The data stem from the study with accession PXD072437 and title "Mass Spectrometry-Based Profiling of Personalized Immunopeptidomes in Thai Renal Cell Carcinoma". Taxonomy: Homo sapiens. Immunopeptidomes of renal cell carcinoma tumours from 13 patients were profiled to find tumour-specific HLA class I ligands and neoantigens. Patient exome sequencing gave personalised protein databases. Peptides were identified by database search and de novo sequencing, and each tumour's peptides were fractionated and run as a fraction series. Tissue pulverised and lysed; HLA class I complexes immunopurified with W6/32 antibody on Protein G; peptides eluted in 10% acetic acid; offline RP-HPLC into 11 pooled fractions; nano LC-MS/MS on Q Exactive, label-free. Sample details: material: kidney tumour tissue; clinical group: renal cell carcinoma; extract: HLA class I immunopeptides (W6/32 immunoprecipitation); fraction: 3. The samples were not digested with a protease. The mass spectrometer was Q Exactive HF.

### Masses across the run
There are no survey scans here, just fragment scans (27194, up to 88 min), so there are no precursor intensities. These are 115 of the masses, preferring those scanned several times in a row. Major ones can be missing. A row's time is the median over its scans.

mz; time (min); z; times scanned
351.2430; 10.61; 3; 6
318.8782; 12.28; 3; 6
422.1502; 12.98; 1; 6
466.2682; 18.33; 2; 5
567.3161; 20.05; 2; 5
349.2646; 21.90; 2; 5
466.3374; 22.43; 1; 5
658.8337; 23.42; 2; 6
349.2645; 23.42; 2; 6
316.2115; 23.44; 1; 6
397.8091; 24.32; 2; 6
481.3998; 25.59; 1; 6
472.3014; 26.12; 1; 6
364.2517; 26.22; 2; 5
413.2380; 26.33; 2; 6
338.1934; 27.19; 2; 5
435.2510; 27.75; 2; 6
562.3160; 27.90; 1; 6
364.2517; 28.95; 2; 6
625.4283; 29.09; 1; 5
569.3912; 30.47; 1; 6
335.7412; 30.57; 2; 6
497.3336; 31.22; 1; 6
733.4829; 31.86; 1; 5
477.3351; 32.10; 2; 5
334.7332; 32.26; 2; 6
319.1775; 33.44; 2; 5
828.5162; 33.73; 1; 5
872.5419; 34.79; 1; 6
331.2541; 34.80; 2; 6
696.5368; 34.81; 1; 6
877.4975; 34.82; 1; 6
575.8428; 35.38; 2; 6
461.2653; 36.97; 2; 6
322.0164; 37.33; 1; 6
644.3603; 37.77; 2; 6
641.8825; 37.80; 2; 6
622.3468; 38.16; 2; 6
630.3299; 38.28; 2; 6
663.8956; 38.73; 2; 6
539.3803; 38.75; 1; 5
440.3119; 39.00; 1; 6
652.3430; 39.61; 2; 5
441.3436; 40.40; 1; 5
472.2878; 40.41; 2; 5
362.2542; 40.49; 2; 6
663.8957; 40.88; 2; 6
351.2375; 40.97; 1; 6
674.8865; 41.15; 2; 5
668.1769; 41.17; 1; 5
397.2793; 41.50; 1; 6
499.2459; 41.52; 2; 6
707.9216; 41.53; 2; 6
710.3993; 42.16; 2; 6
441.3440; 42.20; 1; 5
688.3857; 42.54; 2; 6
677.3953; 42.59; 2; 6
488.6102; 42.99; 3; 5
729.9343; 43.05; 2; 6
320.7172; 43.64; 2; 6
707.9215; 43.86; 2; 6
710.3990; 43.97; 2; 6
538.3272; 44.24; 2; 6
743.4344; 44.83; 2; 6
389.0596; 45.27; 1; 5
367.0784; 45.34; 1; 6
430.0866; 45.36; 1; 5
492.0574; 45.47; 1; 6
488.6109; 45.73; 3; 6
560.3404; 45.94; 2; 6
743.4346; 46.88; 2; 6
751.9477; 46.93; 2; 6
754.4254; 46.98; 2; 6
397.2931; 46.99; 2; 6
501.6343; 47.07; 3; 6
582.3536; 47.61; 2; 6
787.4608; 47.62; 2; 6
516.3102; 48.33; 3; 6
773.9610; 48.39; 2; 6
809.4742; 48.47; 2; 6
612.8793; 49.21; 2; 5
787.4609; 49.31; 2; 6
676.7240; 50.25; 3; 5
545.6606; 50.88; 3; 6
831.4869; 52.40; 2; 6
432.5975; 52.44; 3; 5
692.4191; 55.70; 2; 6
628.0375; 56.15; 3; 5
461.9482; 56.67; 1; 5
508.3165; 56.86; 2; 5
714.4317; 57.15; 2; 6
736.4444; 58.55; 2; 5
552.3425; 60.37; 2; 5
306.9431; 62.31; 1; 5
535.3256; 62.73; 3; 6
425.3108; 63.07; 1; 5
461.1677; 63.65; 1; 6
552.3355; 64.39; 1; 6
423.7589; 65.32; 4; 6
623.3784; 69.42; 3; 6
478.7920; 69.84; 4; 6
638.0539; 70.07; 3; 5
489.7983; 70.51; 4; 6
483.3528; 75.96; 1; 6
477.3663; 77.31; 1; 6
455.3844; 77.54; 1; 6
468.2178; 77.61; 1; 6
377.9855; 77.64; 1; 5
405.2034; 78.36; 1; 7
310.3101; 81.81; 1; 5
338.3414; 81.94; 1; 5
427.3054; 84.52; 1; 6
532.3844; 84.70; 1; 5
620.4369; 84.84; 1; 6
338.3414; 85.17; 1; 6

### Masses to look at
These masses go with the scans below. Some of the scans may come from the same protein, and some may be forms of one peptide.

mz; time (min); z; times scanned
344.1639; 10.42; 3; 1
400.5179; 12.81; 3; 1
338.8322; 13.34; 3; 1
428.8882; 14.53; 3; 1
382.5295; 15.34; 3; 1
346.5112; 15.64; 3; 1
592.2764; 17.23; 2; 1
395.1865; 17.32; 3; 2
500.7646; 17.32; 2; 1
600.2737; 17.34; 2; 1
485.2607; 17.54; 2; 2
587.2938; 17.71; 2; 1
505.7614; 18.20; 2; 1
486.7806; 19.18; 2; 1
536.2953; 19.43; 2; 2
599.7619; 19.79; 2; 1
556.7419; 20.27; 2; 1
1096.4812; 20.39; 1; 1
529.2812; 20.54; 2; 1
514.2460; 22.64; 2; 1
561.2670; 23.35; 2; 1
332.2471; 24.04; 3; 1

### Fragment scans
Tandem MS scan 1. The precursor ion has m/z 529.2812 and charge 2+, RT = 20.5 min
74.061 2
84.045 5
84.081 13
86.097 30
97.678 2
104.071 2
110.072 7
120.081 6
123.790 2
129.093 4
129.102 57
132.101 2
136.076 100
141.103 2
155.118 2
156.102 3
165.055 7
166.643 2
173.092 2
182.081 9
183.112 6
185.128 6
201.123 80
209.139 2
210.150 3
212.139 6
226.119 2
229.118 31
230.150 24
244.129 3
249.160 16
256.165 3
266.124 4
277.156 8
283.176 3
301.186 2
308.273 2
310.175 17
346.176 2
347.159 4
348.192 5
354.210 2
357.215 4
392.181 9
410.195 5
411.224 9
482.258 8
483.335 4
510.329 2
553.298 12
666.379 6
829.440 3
Peak labels: imm T 74.061, imm K-NH3 84.081, imm L/I 86.097, imm Y 136.076, internal AT 173.092, y(1) 182.081, internal LA 185.128, a(2) 201.123, internal TK-H2O 212.139, internal AAT-H2O 226.119, b(2) 229.118, internal TK 230.150, internal AAT 244.129, internal LAA 256.165, y(5)²⁺ 277.156, internal ATK-H2O 283.176, internal ATK 301.186, y(2) 310.175, internal YLA 348.192, internal LAAT 357.215, b(3) 392.181, y(3) 411.224, y(4) 482.258, y(5) 553.298, y(6) 666.379, y(7) 829.440
Leading candidate: DLYLAATKY (prob. 99%)

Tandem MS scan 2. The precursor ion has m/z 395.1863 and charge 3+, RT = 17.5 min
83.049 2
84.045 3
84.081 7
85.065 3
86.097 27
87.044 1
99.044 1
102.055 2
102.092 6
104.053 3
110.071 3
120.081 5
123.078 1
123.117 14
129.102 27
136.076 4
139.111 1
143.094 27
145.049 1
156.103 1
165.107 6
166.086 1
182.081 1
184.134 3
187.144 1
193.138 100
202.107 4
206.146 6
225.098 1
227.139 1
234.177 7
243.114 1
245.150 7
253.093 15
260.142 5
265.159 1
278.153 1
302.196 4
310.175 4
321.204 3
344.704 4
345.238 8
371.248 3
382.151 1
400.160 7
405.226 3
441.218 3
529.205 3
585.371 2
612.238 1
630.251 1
Peak labels: imm E-H2O 84.045, imm K-NH3 84.081, imm L/I 86.097, imm E 102.055, imm M 104.053, imm H 110.071, imm F 120.081, imm Y 136.076, y(1) 182.081, a(2) 225.098, b(2) 253.093, y(2) 310.175, b(3)-H2O 382.151, b(3) 400.160, y(3) 441.218, b(4) 529.205, b(5)-H2O 612.238, b(5) 630.251
Leading candidate: DHFETIMKY (prob. 99%)

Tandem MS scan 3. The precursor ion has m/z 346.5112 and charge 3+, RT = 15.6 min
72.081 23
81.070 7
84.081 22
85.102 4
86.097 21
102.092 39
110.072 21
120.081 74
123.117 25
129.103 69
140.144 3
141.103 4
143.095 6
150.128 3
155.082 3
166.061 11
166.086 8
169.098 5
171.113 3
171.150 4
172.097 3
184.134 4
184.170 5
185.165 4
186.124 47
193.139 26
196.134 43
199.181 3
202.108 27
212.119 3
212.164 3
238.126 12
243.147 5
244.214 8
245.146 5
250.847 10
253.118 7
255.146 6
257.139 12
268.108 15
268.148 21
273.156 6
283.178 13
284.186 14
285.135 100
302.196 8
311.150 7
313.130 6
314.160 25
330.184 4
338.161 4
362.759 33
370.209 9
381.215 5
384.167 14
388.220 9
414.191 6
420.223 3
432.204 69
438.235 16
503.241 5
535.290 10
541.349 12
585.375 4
Peak labels: imm K-NH3 84.081, imm H 110.072, imm F 120.081, y(1) 166.086, y(2) 253.118, internal GKS-H2O 255.146, a(2) 257.139, y(5)²⁺ 268.148, internal GKS 273.156, internal PGK 283.178, b(2) 285.135, internal PGKS 370.209, y(3) 381.215, b(3)-H2O 414.191, y(4)-H2O 420.223, b(3) 432.204, y(4) 438.235, b(4) 503.241, y(5) 535.290
Leading candidate: FHFAPGKSF (prob. 99%)

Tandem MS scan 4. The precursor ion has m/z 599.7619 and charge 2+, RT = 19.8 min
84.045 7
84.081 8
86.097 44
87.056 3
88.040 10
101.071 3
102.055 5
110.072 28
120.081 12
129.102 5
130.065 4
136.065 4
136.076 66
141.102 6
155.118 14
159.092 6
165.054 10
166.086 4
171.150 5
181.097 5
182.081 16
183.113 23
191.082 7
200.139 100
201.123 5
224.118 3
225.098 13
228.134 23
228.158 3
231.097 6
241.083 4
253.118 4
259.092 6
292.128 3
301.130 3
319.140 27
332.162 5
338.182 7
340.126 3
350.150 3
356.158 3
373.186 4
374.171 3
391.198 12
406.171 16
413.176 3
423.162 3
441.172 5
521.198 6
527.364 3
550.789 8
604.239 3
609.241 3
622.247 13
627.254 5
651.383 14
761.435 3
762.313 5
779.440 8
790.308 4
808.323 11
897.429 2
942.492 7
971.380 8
Peak labels: imm L/I 86.097, a(1) 87.056, imm D 88.040, imm H 110.072, imm Y 136.076, imm W 159.092, y(1) 182.081, a(2) 200.139, internal SH 225.098, b(2) 228.134, y(2)-H2O 301.130, y(2) 319.140, internal DSH 340.126, internal YW 350.150, b(3)-H2O 373.186, b(3)-NH3 374.171, b(3) 391.198, y(3) 406.171, internal TDSH 441.172, y(4) 521.198, y(5)-H2O 604.239, y(5) 622.247, y(6)-H2O 790.308, y(6) 808.323, y(7) 971.380
Leading candidate: NLYWTDSHY (prob. 99%)

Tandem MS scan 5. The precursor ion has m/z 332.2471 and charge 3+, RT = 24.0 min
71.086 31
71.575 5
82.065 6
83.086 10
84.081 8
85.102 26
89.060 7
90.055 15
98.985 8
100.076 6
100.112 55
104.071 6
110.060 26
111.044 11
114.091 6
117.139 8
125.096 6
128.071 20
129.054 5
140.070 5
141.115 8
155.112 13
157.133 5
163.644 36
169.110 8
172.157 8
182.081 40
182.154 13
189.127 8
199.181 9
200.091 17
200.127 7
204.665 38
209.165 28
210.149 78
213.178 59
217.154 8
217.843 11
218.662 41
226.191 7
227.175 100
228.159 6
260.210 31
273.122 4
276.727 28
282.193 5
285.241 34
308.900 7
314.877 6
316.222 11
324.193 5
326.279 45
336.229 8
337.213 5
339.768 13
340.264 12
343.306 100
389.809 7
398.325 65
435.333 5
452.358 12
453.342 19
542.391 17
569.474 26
Peak labels: y(1) 90.055, a(2) 199.181, b(2)-H2O 209.165, b(2) 227.175, y(3) 316.222, b(4)-H2O 435.333, b(4) 453.342, y(5) 542.391
Leading candidate: LLLLLLLLA (prob. 30%); else ILLLLLIIA (prob. 25%); else ILILLLLLA (prob. 15%); else ILLLIILLA (prob. 15%)
The I/L forms fit the peaks equally well.

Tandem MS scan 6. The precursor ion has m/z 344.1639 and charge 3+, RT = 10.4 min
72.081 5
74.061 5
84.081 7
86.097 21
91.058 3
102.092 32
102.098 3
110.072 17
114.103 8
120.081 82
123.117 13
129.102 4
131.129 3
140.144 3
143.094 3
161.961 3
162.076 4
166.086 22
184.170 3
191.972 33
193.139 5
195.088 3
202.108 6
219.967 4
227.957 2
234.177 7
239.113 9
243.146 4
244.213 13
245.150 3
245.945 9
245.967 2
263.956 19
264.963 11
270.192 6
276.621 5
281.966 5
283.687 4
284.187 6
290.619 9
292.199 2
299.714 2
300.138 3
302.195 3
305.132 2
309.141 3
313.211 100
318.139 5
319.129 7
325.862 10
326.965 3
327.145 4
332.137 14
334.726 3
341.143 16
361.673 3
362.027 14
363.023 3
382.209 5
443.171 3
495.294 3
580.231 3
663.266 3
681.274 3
Peak labels: a(1) 74.061, imm L/I 86.097, imm H 110.072, imm F 120.081, y(1) 166.086, b(2) 239.113, b(5)²⁺ 290.619, b(6)-H2O²⁺ 332.137, b(6)²⁺ 341.143, b(4) 443.171, b(5) 580.231, b(6)-H2O 663.266, b(6) 681.274
Leading candidate: THGM(ox)HTLAF (prob. 95%)

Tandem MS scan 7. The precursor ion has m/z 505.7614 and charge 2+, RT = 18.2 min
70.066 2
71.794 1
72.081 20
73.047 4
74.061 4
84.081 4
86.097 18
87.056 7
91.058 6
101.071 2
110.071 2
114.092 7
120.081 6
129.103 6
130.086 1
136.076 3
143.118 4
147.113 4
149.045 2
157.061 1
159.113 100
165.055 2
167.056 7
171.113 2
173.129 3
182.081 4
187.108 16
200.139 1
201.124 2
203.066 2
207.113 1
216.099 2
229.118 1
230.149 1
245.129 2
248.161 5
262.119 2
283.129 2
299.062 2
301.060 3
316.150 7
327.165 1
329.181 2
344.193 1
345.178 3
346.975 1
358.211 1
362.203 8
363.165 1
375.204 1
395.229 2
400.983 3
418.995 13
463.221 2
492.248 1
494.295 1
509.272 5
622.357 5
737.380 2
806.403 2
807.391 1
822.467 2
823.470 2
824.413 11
Peak labels: imm V 72.081, imm T 74.061, imm K-NH3 84.081, imm L/I 86.097, imm N 87.056, imm F 120.081, y(1)-H2O 129.103, y(1)-NH3 130.086, y(1) 147.113, a(2) 159.113, b(2) 187.108, internal DL-CO 201.124, internal SD 203.066, internal NT 216.099, internal DL 229.118, y(2)-H2O 230.149, y(2) 248.161, internal FN 262.119, internal SDL 316.150, y(3)-H2O 344.193, y(3)-NH3 345.178, y(3) 362.203, internal FNT 363.165, internal LFN 375.204, internal SDLF 463.221, y(4)-NH3 492.248, y(4) 509.272, y(5) 622.357, y(6) 737.380, y(7)-H2O 806.403, y(7)-NH3 807.391, y(7) 824.413
Leading candidate: SVSDLFNTK (prob. 99%)

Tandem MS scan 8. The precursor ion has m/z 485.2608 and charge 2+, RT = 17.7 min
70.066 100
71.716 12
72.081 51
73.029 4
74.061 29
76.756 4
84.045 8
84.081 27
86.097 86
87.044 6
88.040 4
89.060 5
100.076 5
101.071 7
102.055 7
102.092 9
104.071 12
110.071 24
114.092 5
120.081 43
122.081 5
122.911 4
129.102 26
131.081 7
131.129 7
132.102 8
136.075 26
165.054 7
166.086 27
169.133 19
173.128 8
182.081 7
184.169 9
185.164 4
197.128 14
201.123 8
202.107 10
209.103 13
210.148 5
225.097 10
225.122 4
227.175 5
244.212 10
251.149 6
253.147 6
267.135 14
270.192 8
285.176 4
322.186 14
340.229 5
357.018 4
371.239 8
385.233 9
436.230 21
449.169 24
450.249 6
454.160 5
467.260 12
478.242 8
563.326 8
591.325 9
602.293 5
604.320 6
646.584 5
Peak labels: imm P 70.066, imm V 72.081, imm T 74.061, imm L/I 86.097, imm H 110.071, imm F 120.081, y(1) 166.086, internal VT-CO 173.128, internal VT 201.123, b(2) 209.103, internal HL 251.149, y(2) 267.135, b(3) 322.186, b(4) 436.230, b(6) 604.320
Leading candidate: AHLNPAVTF (prob. 98%)

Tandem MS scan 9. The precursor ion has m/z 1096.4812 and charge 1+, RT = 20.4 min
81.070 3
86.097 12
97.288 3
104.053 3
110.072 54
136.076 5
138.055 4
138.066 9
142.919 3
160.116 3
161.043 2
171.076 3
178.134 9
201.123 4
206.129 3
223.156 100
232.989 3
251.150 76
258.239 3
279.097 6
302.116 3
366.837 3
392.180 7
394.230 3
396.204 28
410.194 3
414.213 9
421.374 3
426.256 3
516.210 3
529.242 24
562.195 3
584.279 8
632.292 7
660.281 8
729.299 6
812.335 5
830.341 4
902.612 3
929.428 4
Peak labels: imm L/I 86.097, imm M 104.053, imm H 110.072, imm Y 136.076, internal TV 201.123, a(2) 223.156, b(2) 251.150, internal YD 279.097, internal IYD 392.180, b(3) 414.213, b(4) 529.242, b(5) 660.281, b(6)-H2O 729.299, b(7)-H2O 830.341, b(8)-H2O 929.428
Leading candidate: HIYDMSTVM (prob. 95%)

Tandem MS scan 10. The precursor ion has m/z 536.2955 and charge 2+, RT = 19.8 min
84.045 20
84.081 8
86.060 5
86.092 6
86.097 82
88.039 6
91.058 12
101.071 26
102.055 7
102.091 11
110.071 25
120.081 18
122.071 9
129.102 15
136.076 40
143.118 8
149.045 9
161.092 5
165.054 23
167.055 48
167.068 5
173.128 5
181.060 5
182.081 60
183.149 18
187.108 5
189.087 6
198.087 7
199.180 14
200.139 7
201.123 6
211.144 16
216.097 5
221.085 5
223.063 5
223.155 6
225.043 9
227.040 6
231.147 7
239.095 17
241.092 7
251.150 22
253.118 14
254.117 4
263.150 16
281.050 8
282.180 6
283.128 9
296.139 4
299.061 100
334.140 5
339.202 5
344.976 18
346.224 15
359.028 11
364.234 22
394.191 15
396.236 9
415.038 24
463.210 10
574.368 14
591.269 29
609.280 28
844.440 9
Peak labels: imm Q-NH3 84.045, imm L/I 86.097, imm Q 101.071, imm H 110.071, imm Y 136.076, y(1) 182.081, a(2) 223.155, b(4)²⁺ 231.147, b(2) 251.150, y(2) 283.128, internal PIQ 339.202, b(3)-H2O 346.224, b(3) 364.234, b(5) 574.368
Leading candidate: HLLPIQSTY (prob. 99%)

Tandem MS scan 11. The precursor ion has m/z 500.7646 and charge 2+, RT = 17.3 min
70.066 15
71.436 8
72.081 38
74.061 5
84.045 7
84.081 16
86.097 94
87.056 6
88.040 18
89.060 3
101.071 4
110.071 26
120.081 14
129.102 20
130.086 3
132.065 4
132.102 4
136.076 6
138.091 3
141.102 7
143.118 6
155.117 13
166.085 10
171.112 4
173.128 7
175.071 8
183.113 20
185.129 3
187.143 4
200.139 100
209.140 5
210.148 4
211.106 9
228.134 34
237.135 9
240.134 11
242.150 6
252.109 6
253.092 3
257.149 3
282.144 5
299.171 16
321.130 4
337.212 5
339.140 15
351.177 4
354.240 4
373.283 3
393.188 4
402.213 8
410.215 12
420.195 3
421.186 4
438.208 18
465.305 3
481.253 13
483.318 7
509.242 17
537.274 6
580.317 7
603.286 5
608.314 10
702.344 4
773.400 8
Peak labels: imm V 72.081, imm L/I 86.097, a(1) 87.056, imm H 110.071, imm F 120.081, internal AV-CO 143.118, y(1) 166.085, internal AV 171.112, internal LA 185.129, a(2) 200.139, internal HV-CO 209.140, b(2)-NH3 211.106, b(2) 228.134, internal HV 237.135, internal NH 252.109, b(3)-NH3 282.144, b(3) 299.171, internal SNH-H2O 321.130, internal SNH 339.140, internal NHV 351.177, y(3) 402.213, internal VSNH 438.208, y(5) 603.286, y(7) 773.400
Leading candidate: NLAVSNHVF (prob. 95%)

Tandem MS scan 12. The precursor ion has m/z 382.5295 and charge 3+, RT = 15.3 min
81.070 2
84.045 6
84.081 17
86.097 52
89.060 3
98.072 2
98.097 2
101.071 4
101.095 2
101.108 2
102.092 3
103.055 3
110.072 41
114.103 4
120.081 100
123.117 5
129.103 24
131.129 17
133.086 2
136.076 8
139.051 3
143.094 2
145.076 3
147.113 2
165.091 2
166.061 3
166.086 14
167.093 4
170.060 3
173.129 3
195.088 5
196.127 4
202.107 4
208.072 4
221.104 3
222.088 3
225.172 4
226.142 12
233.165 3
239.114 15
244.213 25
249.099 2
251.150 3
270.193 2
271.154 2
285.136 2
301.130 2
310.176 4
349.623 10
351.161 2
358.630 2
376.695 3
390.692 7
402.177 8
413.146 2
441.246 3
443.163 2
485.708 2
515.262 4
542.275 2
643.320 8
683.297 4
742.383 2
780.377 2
Peak labels: imm Q-NH3 84.045, imm L/I 86.097, imm Q 101.071, imm H 110.072, imm F 120.081, imm Y 136.076, y(1) 166.086, b(2)-H2O 221.104, b(2) 239.114, internal HL 251.150, internal HY 301.130, b(6)²⁺ 390.692, b(3) 402.177, b(4) 515.262, internal HYIQ 542.275, b(5) 643.320, b(6) 780.377
Leading candidate: THYIQHLSF (prob. 99%)

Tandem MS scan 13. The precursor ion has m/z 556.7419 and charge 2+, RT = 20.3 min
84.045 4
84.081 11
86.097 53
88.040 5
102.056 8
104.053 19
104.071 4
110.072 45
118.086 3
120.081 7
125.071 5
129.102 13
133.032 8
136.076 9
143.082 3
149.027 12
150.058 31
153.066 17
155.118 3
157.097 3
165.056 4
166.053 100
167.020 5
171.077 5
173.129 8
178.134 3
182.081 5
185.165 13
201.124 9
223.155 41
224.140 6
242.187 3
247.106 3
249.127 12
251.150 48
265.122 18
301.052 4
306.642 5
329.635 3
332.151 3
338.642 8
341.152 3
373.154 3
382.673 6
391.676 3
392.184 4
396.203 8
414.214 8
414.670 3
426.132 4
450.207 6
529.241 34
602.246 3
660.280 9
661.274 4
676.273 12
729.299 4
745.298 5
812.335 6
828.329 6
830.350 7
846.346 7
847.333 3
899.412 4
Against scan 9, the neutral mass is about 16.00 Da heavier. The peaks in common include that scan's b(2), b(3) and b(4). Shifted by that mass: that scan's b(5) to 676.273.
Peak labels: imm L/I 86.097, imm D 88.040, imm M 104.053, imm H 110.072, imm Y 136.076, y(1) 150.058, internal TV-CO 173.129, internal TV 201.124, a(2) 223.155, y(2) 249.127, b(2) 251.150, b(4)²⁺ 265.122, b(5)-H2O²⁺ 329.635, b(5)²⁺ 338.642, b(6)-H2O²⁺ 373.154, internal IYD 392.184, b(3)-H2O 396.203, b(3) 414.214, internal YDM(ox) 426.132, b(4) 529.241, b(5) 676.273, b(6)-H2O 745.298, b(7)-H2O 846.346
Leading candidate: HIYDM(ox)STVM (prob. 90%); else HIYDMSTVM(ox) (prob. 5%)
Too few site-determining ions to place the modification firmly.

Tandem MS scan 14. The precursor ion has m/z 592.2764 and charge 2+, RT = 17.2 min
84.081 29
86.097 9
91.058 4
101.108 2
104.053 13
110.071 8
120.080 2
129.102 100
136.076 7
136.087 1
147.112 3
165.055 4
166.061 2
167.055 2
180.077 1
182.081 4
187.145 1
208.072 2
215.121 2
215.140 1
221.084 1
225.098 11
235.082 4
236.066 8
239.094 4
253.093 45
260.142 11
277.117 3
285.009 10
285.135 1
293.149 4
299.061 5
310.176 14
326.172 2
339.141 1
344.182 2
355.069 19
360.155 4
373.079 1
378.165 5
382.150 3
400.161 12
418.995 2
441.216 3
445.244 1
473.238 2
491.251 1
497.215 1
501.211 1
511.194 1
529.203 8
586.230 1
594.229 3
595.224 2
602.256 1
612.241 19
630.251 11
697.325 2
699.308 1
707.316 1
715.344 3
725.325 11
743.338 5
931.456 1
Same neutral mass as scan 2, in a different charge state and at about the same time. Recurring here: that scan's b(2), b(3), b(4), b(5), y(1), y(2) and y(3).
Peak labels: imm K-NH3 84.081, imm L/I 86.097, imm K 101.108, imm M 104.053, imm H 110.071, imm F 120.080, imm Y 136.076, y(1) 182.081, internal TI-CO 187.145, internal TI 215.140, a(2) 225.098, b(2)-H2O 235.082, b(2) 253.093, internal MK 260.142, internal FE 277.117, internal HF 285.135, y(2)-NH3 293.149, y(2) 310.176, internal ETI-H2O 326.172, internal ETI 344.182, internal FET-H2O 360.155, internal FET 378.165, b(3)-H2O 382.150, b(3) 400.161, y(3) 441.216, internal FETI 491.251, a(4) 501.211, b(4)-H2O 511.194, b(4) 529.203, a(5) 602.256, b(5)-H2O 612.241, b(5) 630.251, a(6) 715.344, b(6)-H2O 725.325, b(6) 743.338, y(7) 931.456
Leading candidate: DHFETIMKY (prob. 99%)

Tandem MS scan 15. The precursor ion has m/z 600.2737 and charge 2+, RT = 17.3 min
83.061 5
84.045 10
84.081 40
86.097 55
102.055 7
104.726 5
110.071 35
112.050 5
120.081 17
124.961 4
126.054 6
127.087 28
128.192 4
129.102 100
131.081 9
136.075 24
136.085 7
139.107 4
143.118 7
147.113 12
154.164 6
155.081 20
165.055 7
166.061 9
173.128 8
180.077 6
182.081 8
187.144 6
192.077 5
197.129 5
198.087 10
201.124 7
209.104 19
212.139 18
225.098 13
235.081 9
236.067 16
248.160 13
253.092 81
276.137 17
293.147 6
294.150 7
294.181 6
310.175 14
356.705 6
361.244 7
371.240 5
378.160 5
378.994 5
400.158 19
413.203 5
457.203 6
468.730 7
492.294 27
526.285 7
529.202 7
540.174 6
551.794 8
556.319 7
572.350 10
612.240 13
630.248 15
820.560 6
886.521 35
Compared with scan 14, the neutral mass is about 15.99 Da heavier. The peaks in common include scan 14's b(2), b(3), b(4), b(5), y(1) and y(2).
Peak labels: imm E-H2O 84.045, imm K-NH3 84.081, imm L/I 86.097, imm E 102.055, imm H 110.071, imm F 120.081, imm Y 136.075, y(1) 182.081, a(2) 225.098, b(2)-H2O 235.081, b(2) 253.092, y(2)-NH3 293.147, y(2) 310.175, b(3) 400.158, b(4) 529.202, b(5)-H2O 612.240, b(5) 630.248
Leading candidate: DHFETIM(ox)KY (prob. 99%)

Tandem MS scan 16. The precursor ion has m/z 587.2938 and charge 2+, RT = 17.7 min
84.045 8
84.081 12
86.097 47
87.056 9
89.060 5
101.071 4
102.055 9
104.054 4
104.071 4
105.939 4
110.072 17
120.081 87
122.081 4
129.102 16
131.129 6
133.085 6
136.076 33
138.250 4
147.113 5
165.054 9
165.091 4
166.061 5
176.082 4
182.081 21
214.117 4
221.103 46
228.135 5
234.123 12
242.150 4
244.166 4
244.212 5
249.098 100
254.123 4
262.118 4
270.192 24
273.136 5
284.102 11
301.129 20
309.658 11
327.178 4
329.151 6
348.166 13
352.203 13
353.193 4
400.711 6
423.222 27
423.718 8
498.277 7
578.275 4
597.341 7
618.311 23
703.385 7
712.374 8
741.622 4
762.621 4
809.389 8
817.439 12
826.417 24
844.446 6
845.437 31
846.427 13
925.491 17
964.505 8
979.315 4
Peak labels: a(1) 84.045, imm L/I 86.097, imm N 87.056, imm Q 101.071, imm H 110.072, imm F 120.081, imm Y 136.076, y(1) 182.081, internal VN 214.117, a(2) 221.103, internal IN 228.135, internal NF-CO 234.123, b(2) 249.098, internal NF 262.118, internal RI 270.192, b(5)²⁺ 309.658, y(2) 329.151, b(3) 348.166, b(7)²⁺ 423.222, internal NRIN 498.277, b(5) 618.311, y(5) 712.374, y(6)-NH3 809.389, a(7) 817.439, y(6) 826.417, b(7) 845.437, y(7) 925.491
Leading candidate: (pyro)-QHVNRINFY (prob. 99%)

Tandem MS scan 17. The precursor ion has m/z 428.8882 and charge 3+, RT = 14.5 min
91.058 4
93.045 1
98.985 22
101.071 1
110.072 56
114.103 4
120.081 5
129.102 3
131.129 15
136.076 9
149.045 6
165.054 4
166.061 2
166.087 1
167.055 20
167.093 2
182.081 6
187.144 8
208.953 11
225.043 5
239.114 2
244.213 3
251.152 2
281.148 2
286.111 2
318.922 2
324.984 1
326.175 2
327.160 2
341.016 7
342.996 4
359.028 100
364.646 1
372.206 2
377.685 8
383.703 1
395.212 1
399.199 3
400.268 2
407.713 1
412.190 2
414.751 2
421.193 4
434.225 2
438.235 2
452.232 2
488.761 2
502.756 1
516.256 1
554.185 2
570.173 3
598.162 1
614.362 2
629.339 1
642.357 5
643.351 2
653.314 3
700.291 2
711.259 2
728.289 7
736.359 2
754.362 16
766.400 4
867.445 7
Peak labels: imm H 110.072, imm F 120.081, imm Y 136.076, y(1) 182.081, b(2) 239.114, y(2) 281.148, b(6)²⁺ 377.685, b(3) 395.212, b(7)²⁺ 434.225, b(8)²⁺ 502.756, internal RPFD 516.256, b(6) 754.362, b(7) 867.445
Leading candidate: THRPFDIHVY (prob. 99%)

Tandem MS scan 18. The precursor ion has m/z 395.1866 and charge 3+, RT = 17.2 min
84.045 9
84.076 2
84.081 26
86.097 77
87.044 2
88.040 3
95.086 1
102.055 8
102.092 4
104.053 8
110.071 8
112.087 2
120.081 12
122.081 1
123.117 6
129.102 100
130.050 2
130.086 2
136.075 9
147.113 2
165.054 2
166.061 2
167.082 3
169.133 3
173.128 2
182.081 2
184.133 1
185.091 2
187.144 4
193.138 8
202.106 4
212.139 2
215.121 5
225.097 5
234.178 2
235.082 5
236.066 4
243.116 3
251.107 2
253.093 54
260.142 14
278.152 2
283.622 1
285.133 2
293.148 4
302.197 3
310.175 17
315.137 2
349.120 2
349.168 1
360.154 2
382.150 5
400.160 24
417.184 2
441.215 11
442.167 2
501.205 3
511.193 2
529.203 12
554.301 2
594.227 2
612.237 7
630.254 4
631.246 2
The same neutral mass as scan 14, at another charge and at about the same time. The peaks in common include scan 14's b(2), b(3), b(4), b(5), y(1), y(2) and y(3).
Peak labels: imm E-H2O 84.045, imm K-NH3 84.081, imm L/I 86.097, a(1) 88.040, imm E 102.055, imm M 104.053, imm H 110.071, imm F 120.081, imm Y 136.075, y(1) 182.081, a(2) 225.097, b(2)-H2O 235.082, b(2) 253.093, internal MK 260.142, internal HF 285.133, y(2)-NH3 293.148, y(2) 310.175, b(3)-H2O 382.150, b(3) 400.160, y(3) 441.215, a(4) 501.205, b(4)-H2O 511.193, b(4) 529.203, y(4) 554.301, b(5)-H2O 612.237, b(5) 630.254
Leading candidate: DHFETIMKY (prob. 99%)

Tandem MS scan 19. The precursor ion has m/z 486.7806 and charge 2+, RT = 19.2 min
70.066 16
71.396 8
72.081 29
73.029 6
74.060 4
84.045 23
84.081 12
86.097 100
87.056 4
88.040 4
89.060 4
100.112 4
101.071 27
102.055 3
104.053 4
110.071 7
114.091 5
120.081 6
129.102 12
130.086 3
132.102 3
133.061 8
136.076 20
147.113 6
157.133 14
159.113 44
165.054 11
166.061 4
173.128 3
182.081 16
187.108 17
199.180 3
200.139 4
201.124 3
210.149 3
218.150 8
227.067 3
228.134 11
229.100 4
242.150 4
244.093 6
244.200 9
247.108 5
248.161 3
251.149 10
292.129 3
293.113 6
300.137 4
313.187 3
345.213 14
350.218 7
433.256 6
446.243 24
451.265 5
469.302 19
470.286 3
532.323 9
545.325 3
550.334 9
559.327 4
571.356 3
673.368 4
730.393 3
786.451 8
Peak labels: imm P 70.066, imm V 72.081, imm K-NH3 84.081, imm L/I 86.097, imm N 87.056, imm M 104.053, y(1)-H2O 129.102, y(1)-NH3 130.086, y(1) 147.113, a(2) 159.113, b(2) 187.108, y(2)-H2O 200.139, y(2)-NH3 201.124, y(2) 218.150, internal LN 228.134, internal PM 229.100, internal PMA 300.137, y(4) 446.243, y(5) 559.327, y(6) 673.368, y(7) 786.451
Leading candidate: SVLNIPMAK (prob. 99%)

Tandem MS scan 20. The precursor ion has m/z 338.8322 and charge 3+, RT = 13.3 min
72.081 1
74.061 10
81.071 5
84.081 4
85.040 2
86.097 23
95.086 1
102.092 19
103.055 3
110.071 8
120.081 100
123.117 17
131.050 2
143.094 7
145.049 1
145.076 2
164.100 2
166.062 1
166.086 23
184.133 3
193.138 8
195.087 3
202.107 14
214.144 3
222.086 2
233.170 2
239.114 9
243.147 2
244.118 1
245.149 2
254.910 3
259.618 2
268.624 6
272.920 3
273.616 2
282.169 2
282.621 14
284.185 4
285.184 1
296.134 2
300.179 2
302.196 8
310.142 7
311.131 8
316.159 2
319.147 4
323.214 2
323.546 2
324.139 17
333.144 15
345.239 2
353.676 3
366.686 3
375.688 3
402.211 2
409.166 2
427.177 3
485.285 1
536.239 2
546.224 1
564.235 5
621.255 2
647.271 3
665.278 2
Against scan 6, the neutral mass is about 16.00 Da lighter. Shared peaks include that scan's b(2) and y(1). Moved by the same mass, divided by the ion's charge: scan 6's b(4) to 427.177, b(5) to 564.235, b(5)²⁺ to 282.621, b(6) to 665.278, b(6)²⁺ to 333.144.
Peak labels: a(1) 74.061, imm L/I 86.097, imm H 110.071, imm F 120.081, y(1) 166.086, internal HG 195.087, b(2) 239.114, b(5)-H2O²⁺ 273.616, b(5)²⁺ 282.621, b(3) 296.134, b(6)-H2O²⁺ 324.139, b(6)²⁺ 333.144, b(4)-H2O 409.166, b(4) 427.177, a(5) 536.239, b(5)-H2O 546.224, b(5) 564.235, b(6)-H2O 647.271, b(6) 665.278
Leading candidate: THGMHTLAF (prob. 98%)

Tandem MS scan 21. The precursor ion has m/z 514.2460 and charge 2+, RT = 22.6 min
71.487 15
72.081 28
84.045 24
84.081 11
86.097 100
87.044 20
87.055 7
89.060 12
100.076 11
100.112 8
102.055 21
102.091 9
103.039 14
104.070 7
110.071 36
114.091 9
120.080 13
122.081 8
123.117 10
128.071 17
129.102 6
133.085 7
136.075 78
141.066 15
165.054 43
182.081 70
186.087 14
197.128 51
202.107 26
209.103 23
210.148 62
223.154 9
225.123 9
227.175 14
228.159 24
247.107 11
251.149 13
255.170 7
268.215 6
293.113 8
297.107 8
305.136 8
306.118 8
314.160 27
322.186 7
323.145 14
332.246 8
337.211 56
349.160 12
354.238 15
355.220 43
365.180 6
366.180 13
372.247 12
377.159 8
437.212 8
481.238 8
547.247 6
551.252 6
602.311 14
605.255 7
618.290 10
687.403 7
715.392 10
Peak labels: a(1) 84.045, imm L/I 86.097, imm N 87.055, imm H 110.071, imm Y 136.075, y(1) 182.081, a(2) 197.128, b(2) 225.123, y(2) 297.107, internal AHI 322.186, internal NAH 323.145, internal AHID 437.212, b(5) 481.238, y(4) 547.247, b(6) 618.290
Leading candidate: (pyro)-QLANAHIDY (prob. 98%)

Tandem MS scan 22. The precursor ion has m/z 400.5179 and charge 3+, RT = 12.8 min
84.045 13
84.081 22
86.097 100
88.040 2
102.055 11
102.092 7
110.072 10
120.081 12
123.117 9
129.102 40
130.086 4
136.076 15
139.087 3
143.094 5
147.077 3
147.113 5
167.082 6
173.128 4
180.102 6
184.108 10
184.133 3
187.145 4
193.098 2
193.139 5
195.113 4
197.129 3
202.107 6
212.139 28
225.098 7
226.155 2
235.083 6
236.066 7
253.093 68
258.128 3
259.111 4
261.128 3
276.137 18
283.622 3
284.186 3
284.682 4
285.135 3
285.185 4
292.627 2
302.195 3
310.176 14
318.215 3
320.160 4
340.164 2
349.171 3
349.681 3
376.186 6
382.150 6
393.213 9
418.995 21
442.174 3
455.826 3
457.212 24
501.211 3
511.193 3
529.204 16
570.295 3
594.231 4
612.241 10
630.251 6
Same neutral mass as scan 15, in a different charge state, but 5 min earlier. The peaks in common include scan 15's b(2), b(4), b(5) and y(2).
Peak labels: imm E-H2O 84.045, imm K-NH3 84.081, imm L/I 86.097, a(1) 88.040, imm E 102.055, imm H 110.072, imm F 120.081, imm Y 136.076, y(2)-NH3²⁺ 147.077, a(2) 225.098, b(2)-H2O 235.083, b(2) 253.093, internal IM(ox) 261.128, internal M(ox)K 276.137, internal HF 285.135, y(2) 310.176, b(3)-H2O 382.150, y(3)-CH4SO 393.213, y(3) 457.212, a(4) 501.211, b(4)-H2O 511.193, b(4) 529.204, y(4) 570.295, b(5)-H2O 612.241, b(5) 630.251
Leading candidate: DHFETIM(ox)KY (prob. 99%)

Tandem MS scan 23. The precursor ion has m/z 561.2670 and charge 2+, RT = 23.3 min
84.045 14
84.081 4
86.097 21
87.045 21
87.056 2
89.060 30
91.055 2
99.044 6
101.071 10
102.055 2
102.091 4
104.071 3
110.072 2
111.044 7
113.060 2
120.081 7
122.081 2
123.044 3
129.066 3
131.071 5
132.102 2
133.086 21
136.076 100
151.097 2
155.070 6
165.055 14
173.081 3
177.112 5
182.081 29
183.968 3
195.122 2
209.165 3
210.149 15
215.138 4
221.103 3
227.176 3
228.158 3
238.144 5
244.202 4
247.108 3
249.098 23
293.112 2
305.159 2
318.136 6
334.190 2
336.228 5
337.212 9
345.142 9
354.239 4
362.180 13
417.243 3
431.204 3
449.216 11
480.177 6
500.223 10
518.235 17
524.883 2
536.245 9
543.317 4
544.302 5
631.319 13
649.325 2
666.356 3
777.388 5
Peak labels: a(1) 84.045, imm L/I 86.097, imm Q 101.071, imm H 110.072, imm Y 136.076, y(1) 182.081, a(2) 221.103, b(2) 249.098, a(3) 334.190, y(2) 345.142, b(3) 362.180, b(4)-H2O 431.204, b(4) 449.216, b(5)-H2O 518.235, b(5) 536.245, b(6)-H2O 631.319, b(6) 649.325, b(7) 777.388
Leading candidate: (pyro)-QHLSSLQYY (prob. 99%)

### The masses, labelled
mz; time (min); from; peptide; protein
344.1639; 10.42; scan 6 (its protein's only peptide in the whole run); THGM(ox)HTLAF; AMFR (rests on one peptide)
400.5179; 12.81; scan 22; DHFETIM(ox)KY; EPRS1
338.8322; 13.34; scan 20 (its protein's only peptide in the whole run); THGMHTLAF; AMFR (rests on one peptide)
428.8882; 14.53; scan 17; THRPFDIHVY; LRP2
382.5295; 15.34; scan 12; THYIQHLSF; ERGIC3
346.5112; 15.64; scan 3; FHFAPGKSF; ERGIC3
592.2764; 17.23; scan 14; DHFETIMKY; EPRS1
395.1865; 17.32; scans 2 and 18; DHFETIMKY; EPRS1
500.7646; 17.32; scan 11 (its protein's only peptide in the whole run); NLAVSNHVF; ZMIZ2 (or a close relative) (rests on one peptide)
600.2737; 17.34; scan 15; DHFETIM(ox)KY; EPRS1
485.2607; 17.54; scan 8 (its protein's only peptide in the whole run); AHLNPAVTF; AQP3 (rests on one peptide)
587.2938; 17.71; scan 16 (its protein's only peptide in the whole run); (pyro)-QHVNRINFY; NUSAP1 (rests on one peptide)
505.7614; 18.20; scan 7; SVSDLFNTK; SYNE2
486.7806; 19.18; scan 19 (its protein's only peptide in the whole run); SVLNIPMAK; VPS13A (rests on one peptide)
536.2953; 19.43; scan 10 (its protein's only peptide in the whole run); HLLPIQSTY; NKTR (rests on one peptide)
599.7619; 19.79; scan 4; NLYWTDSHY; LRP2
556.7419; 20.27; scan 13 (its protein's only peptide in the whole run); HIYDM(ox)STVM (site uncertain); SF3B2 (rests on one peptide)
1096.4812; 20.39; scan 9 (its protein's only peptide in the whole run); HIYDMSTVM; SF3B2 (rests on one peptide)
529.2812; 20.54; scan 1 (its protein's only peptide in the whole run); DLYLAATKY; KLHL28 (rests on one peptide)
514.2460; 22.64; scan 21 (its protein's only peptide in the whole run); (pyro)-QLANAHIDY; HCFC2 (rests on one peptide)
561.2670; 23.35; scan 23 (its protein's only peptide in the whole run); (pyro)-QHLSSLQYY; APPL2 (rests on one peptide)
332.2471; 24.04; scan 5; LLLLLLLLA (I or L uncertain); SYNE2 (or a close relative)

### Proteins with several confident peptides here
- Scans 3 and 12: 2 peptides of Endoplasmic reticulum-Golgi intermediate compartment protein 3 (ERGIC3, Q9Y282). These scans cover residues 214-222 and 243-251 of its 383 residues.
- Scans 4 and 17: 2 peptides of Low-density lipoprotein receptor-related protein 2 (LRP2, P98164). These scans cover residues 797-805 and 3448-3457 of its 4655 residues.
- Scans 5 and 7: 2 peptides of Nesprin-2 (SYNE2, Q8WXH0). These scans cover residues 1820-1828 and 6842-6850 of its 6885 residues. 1 of the peptides could also come from a close relative.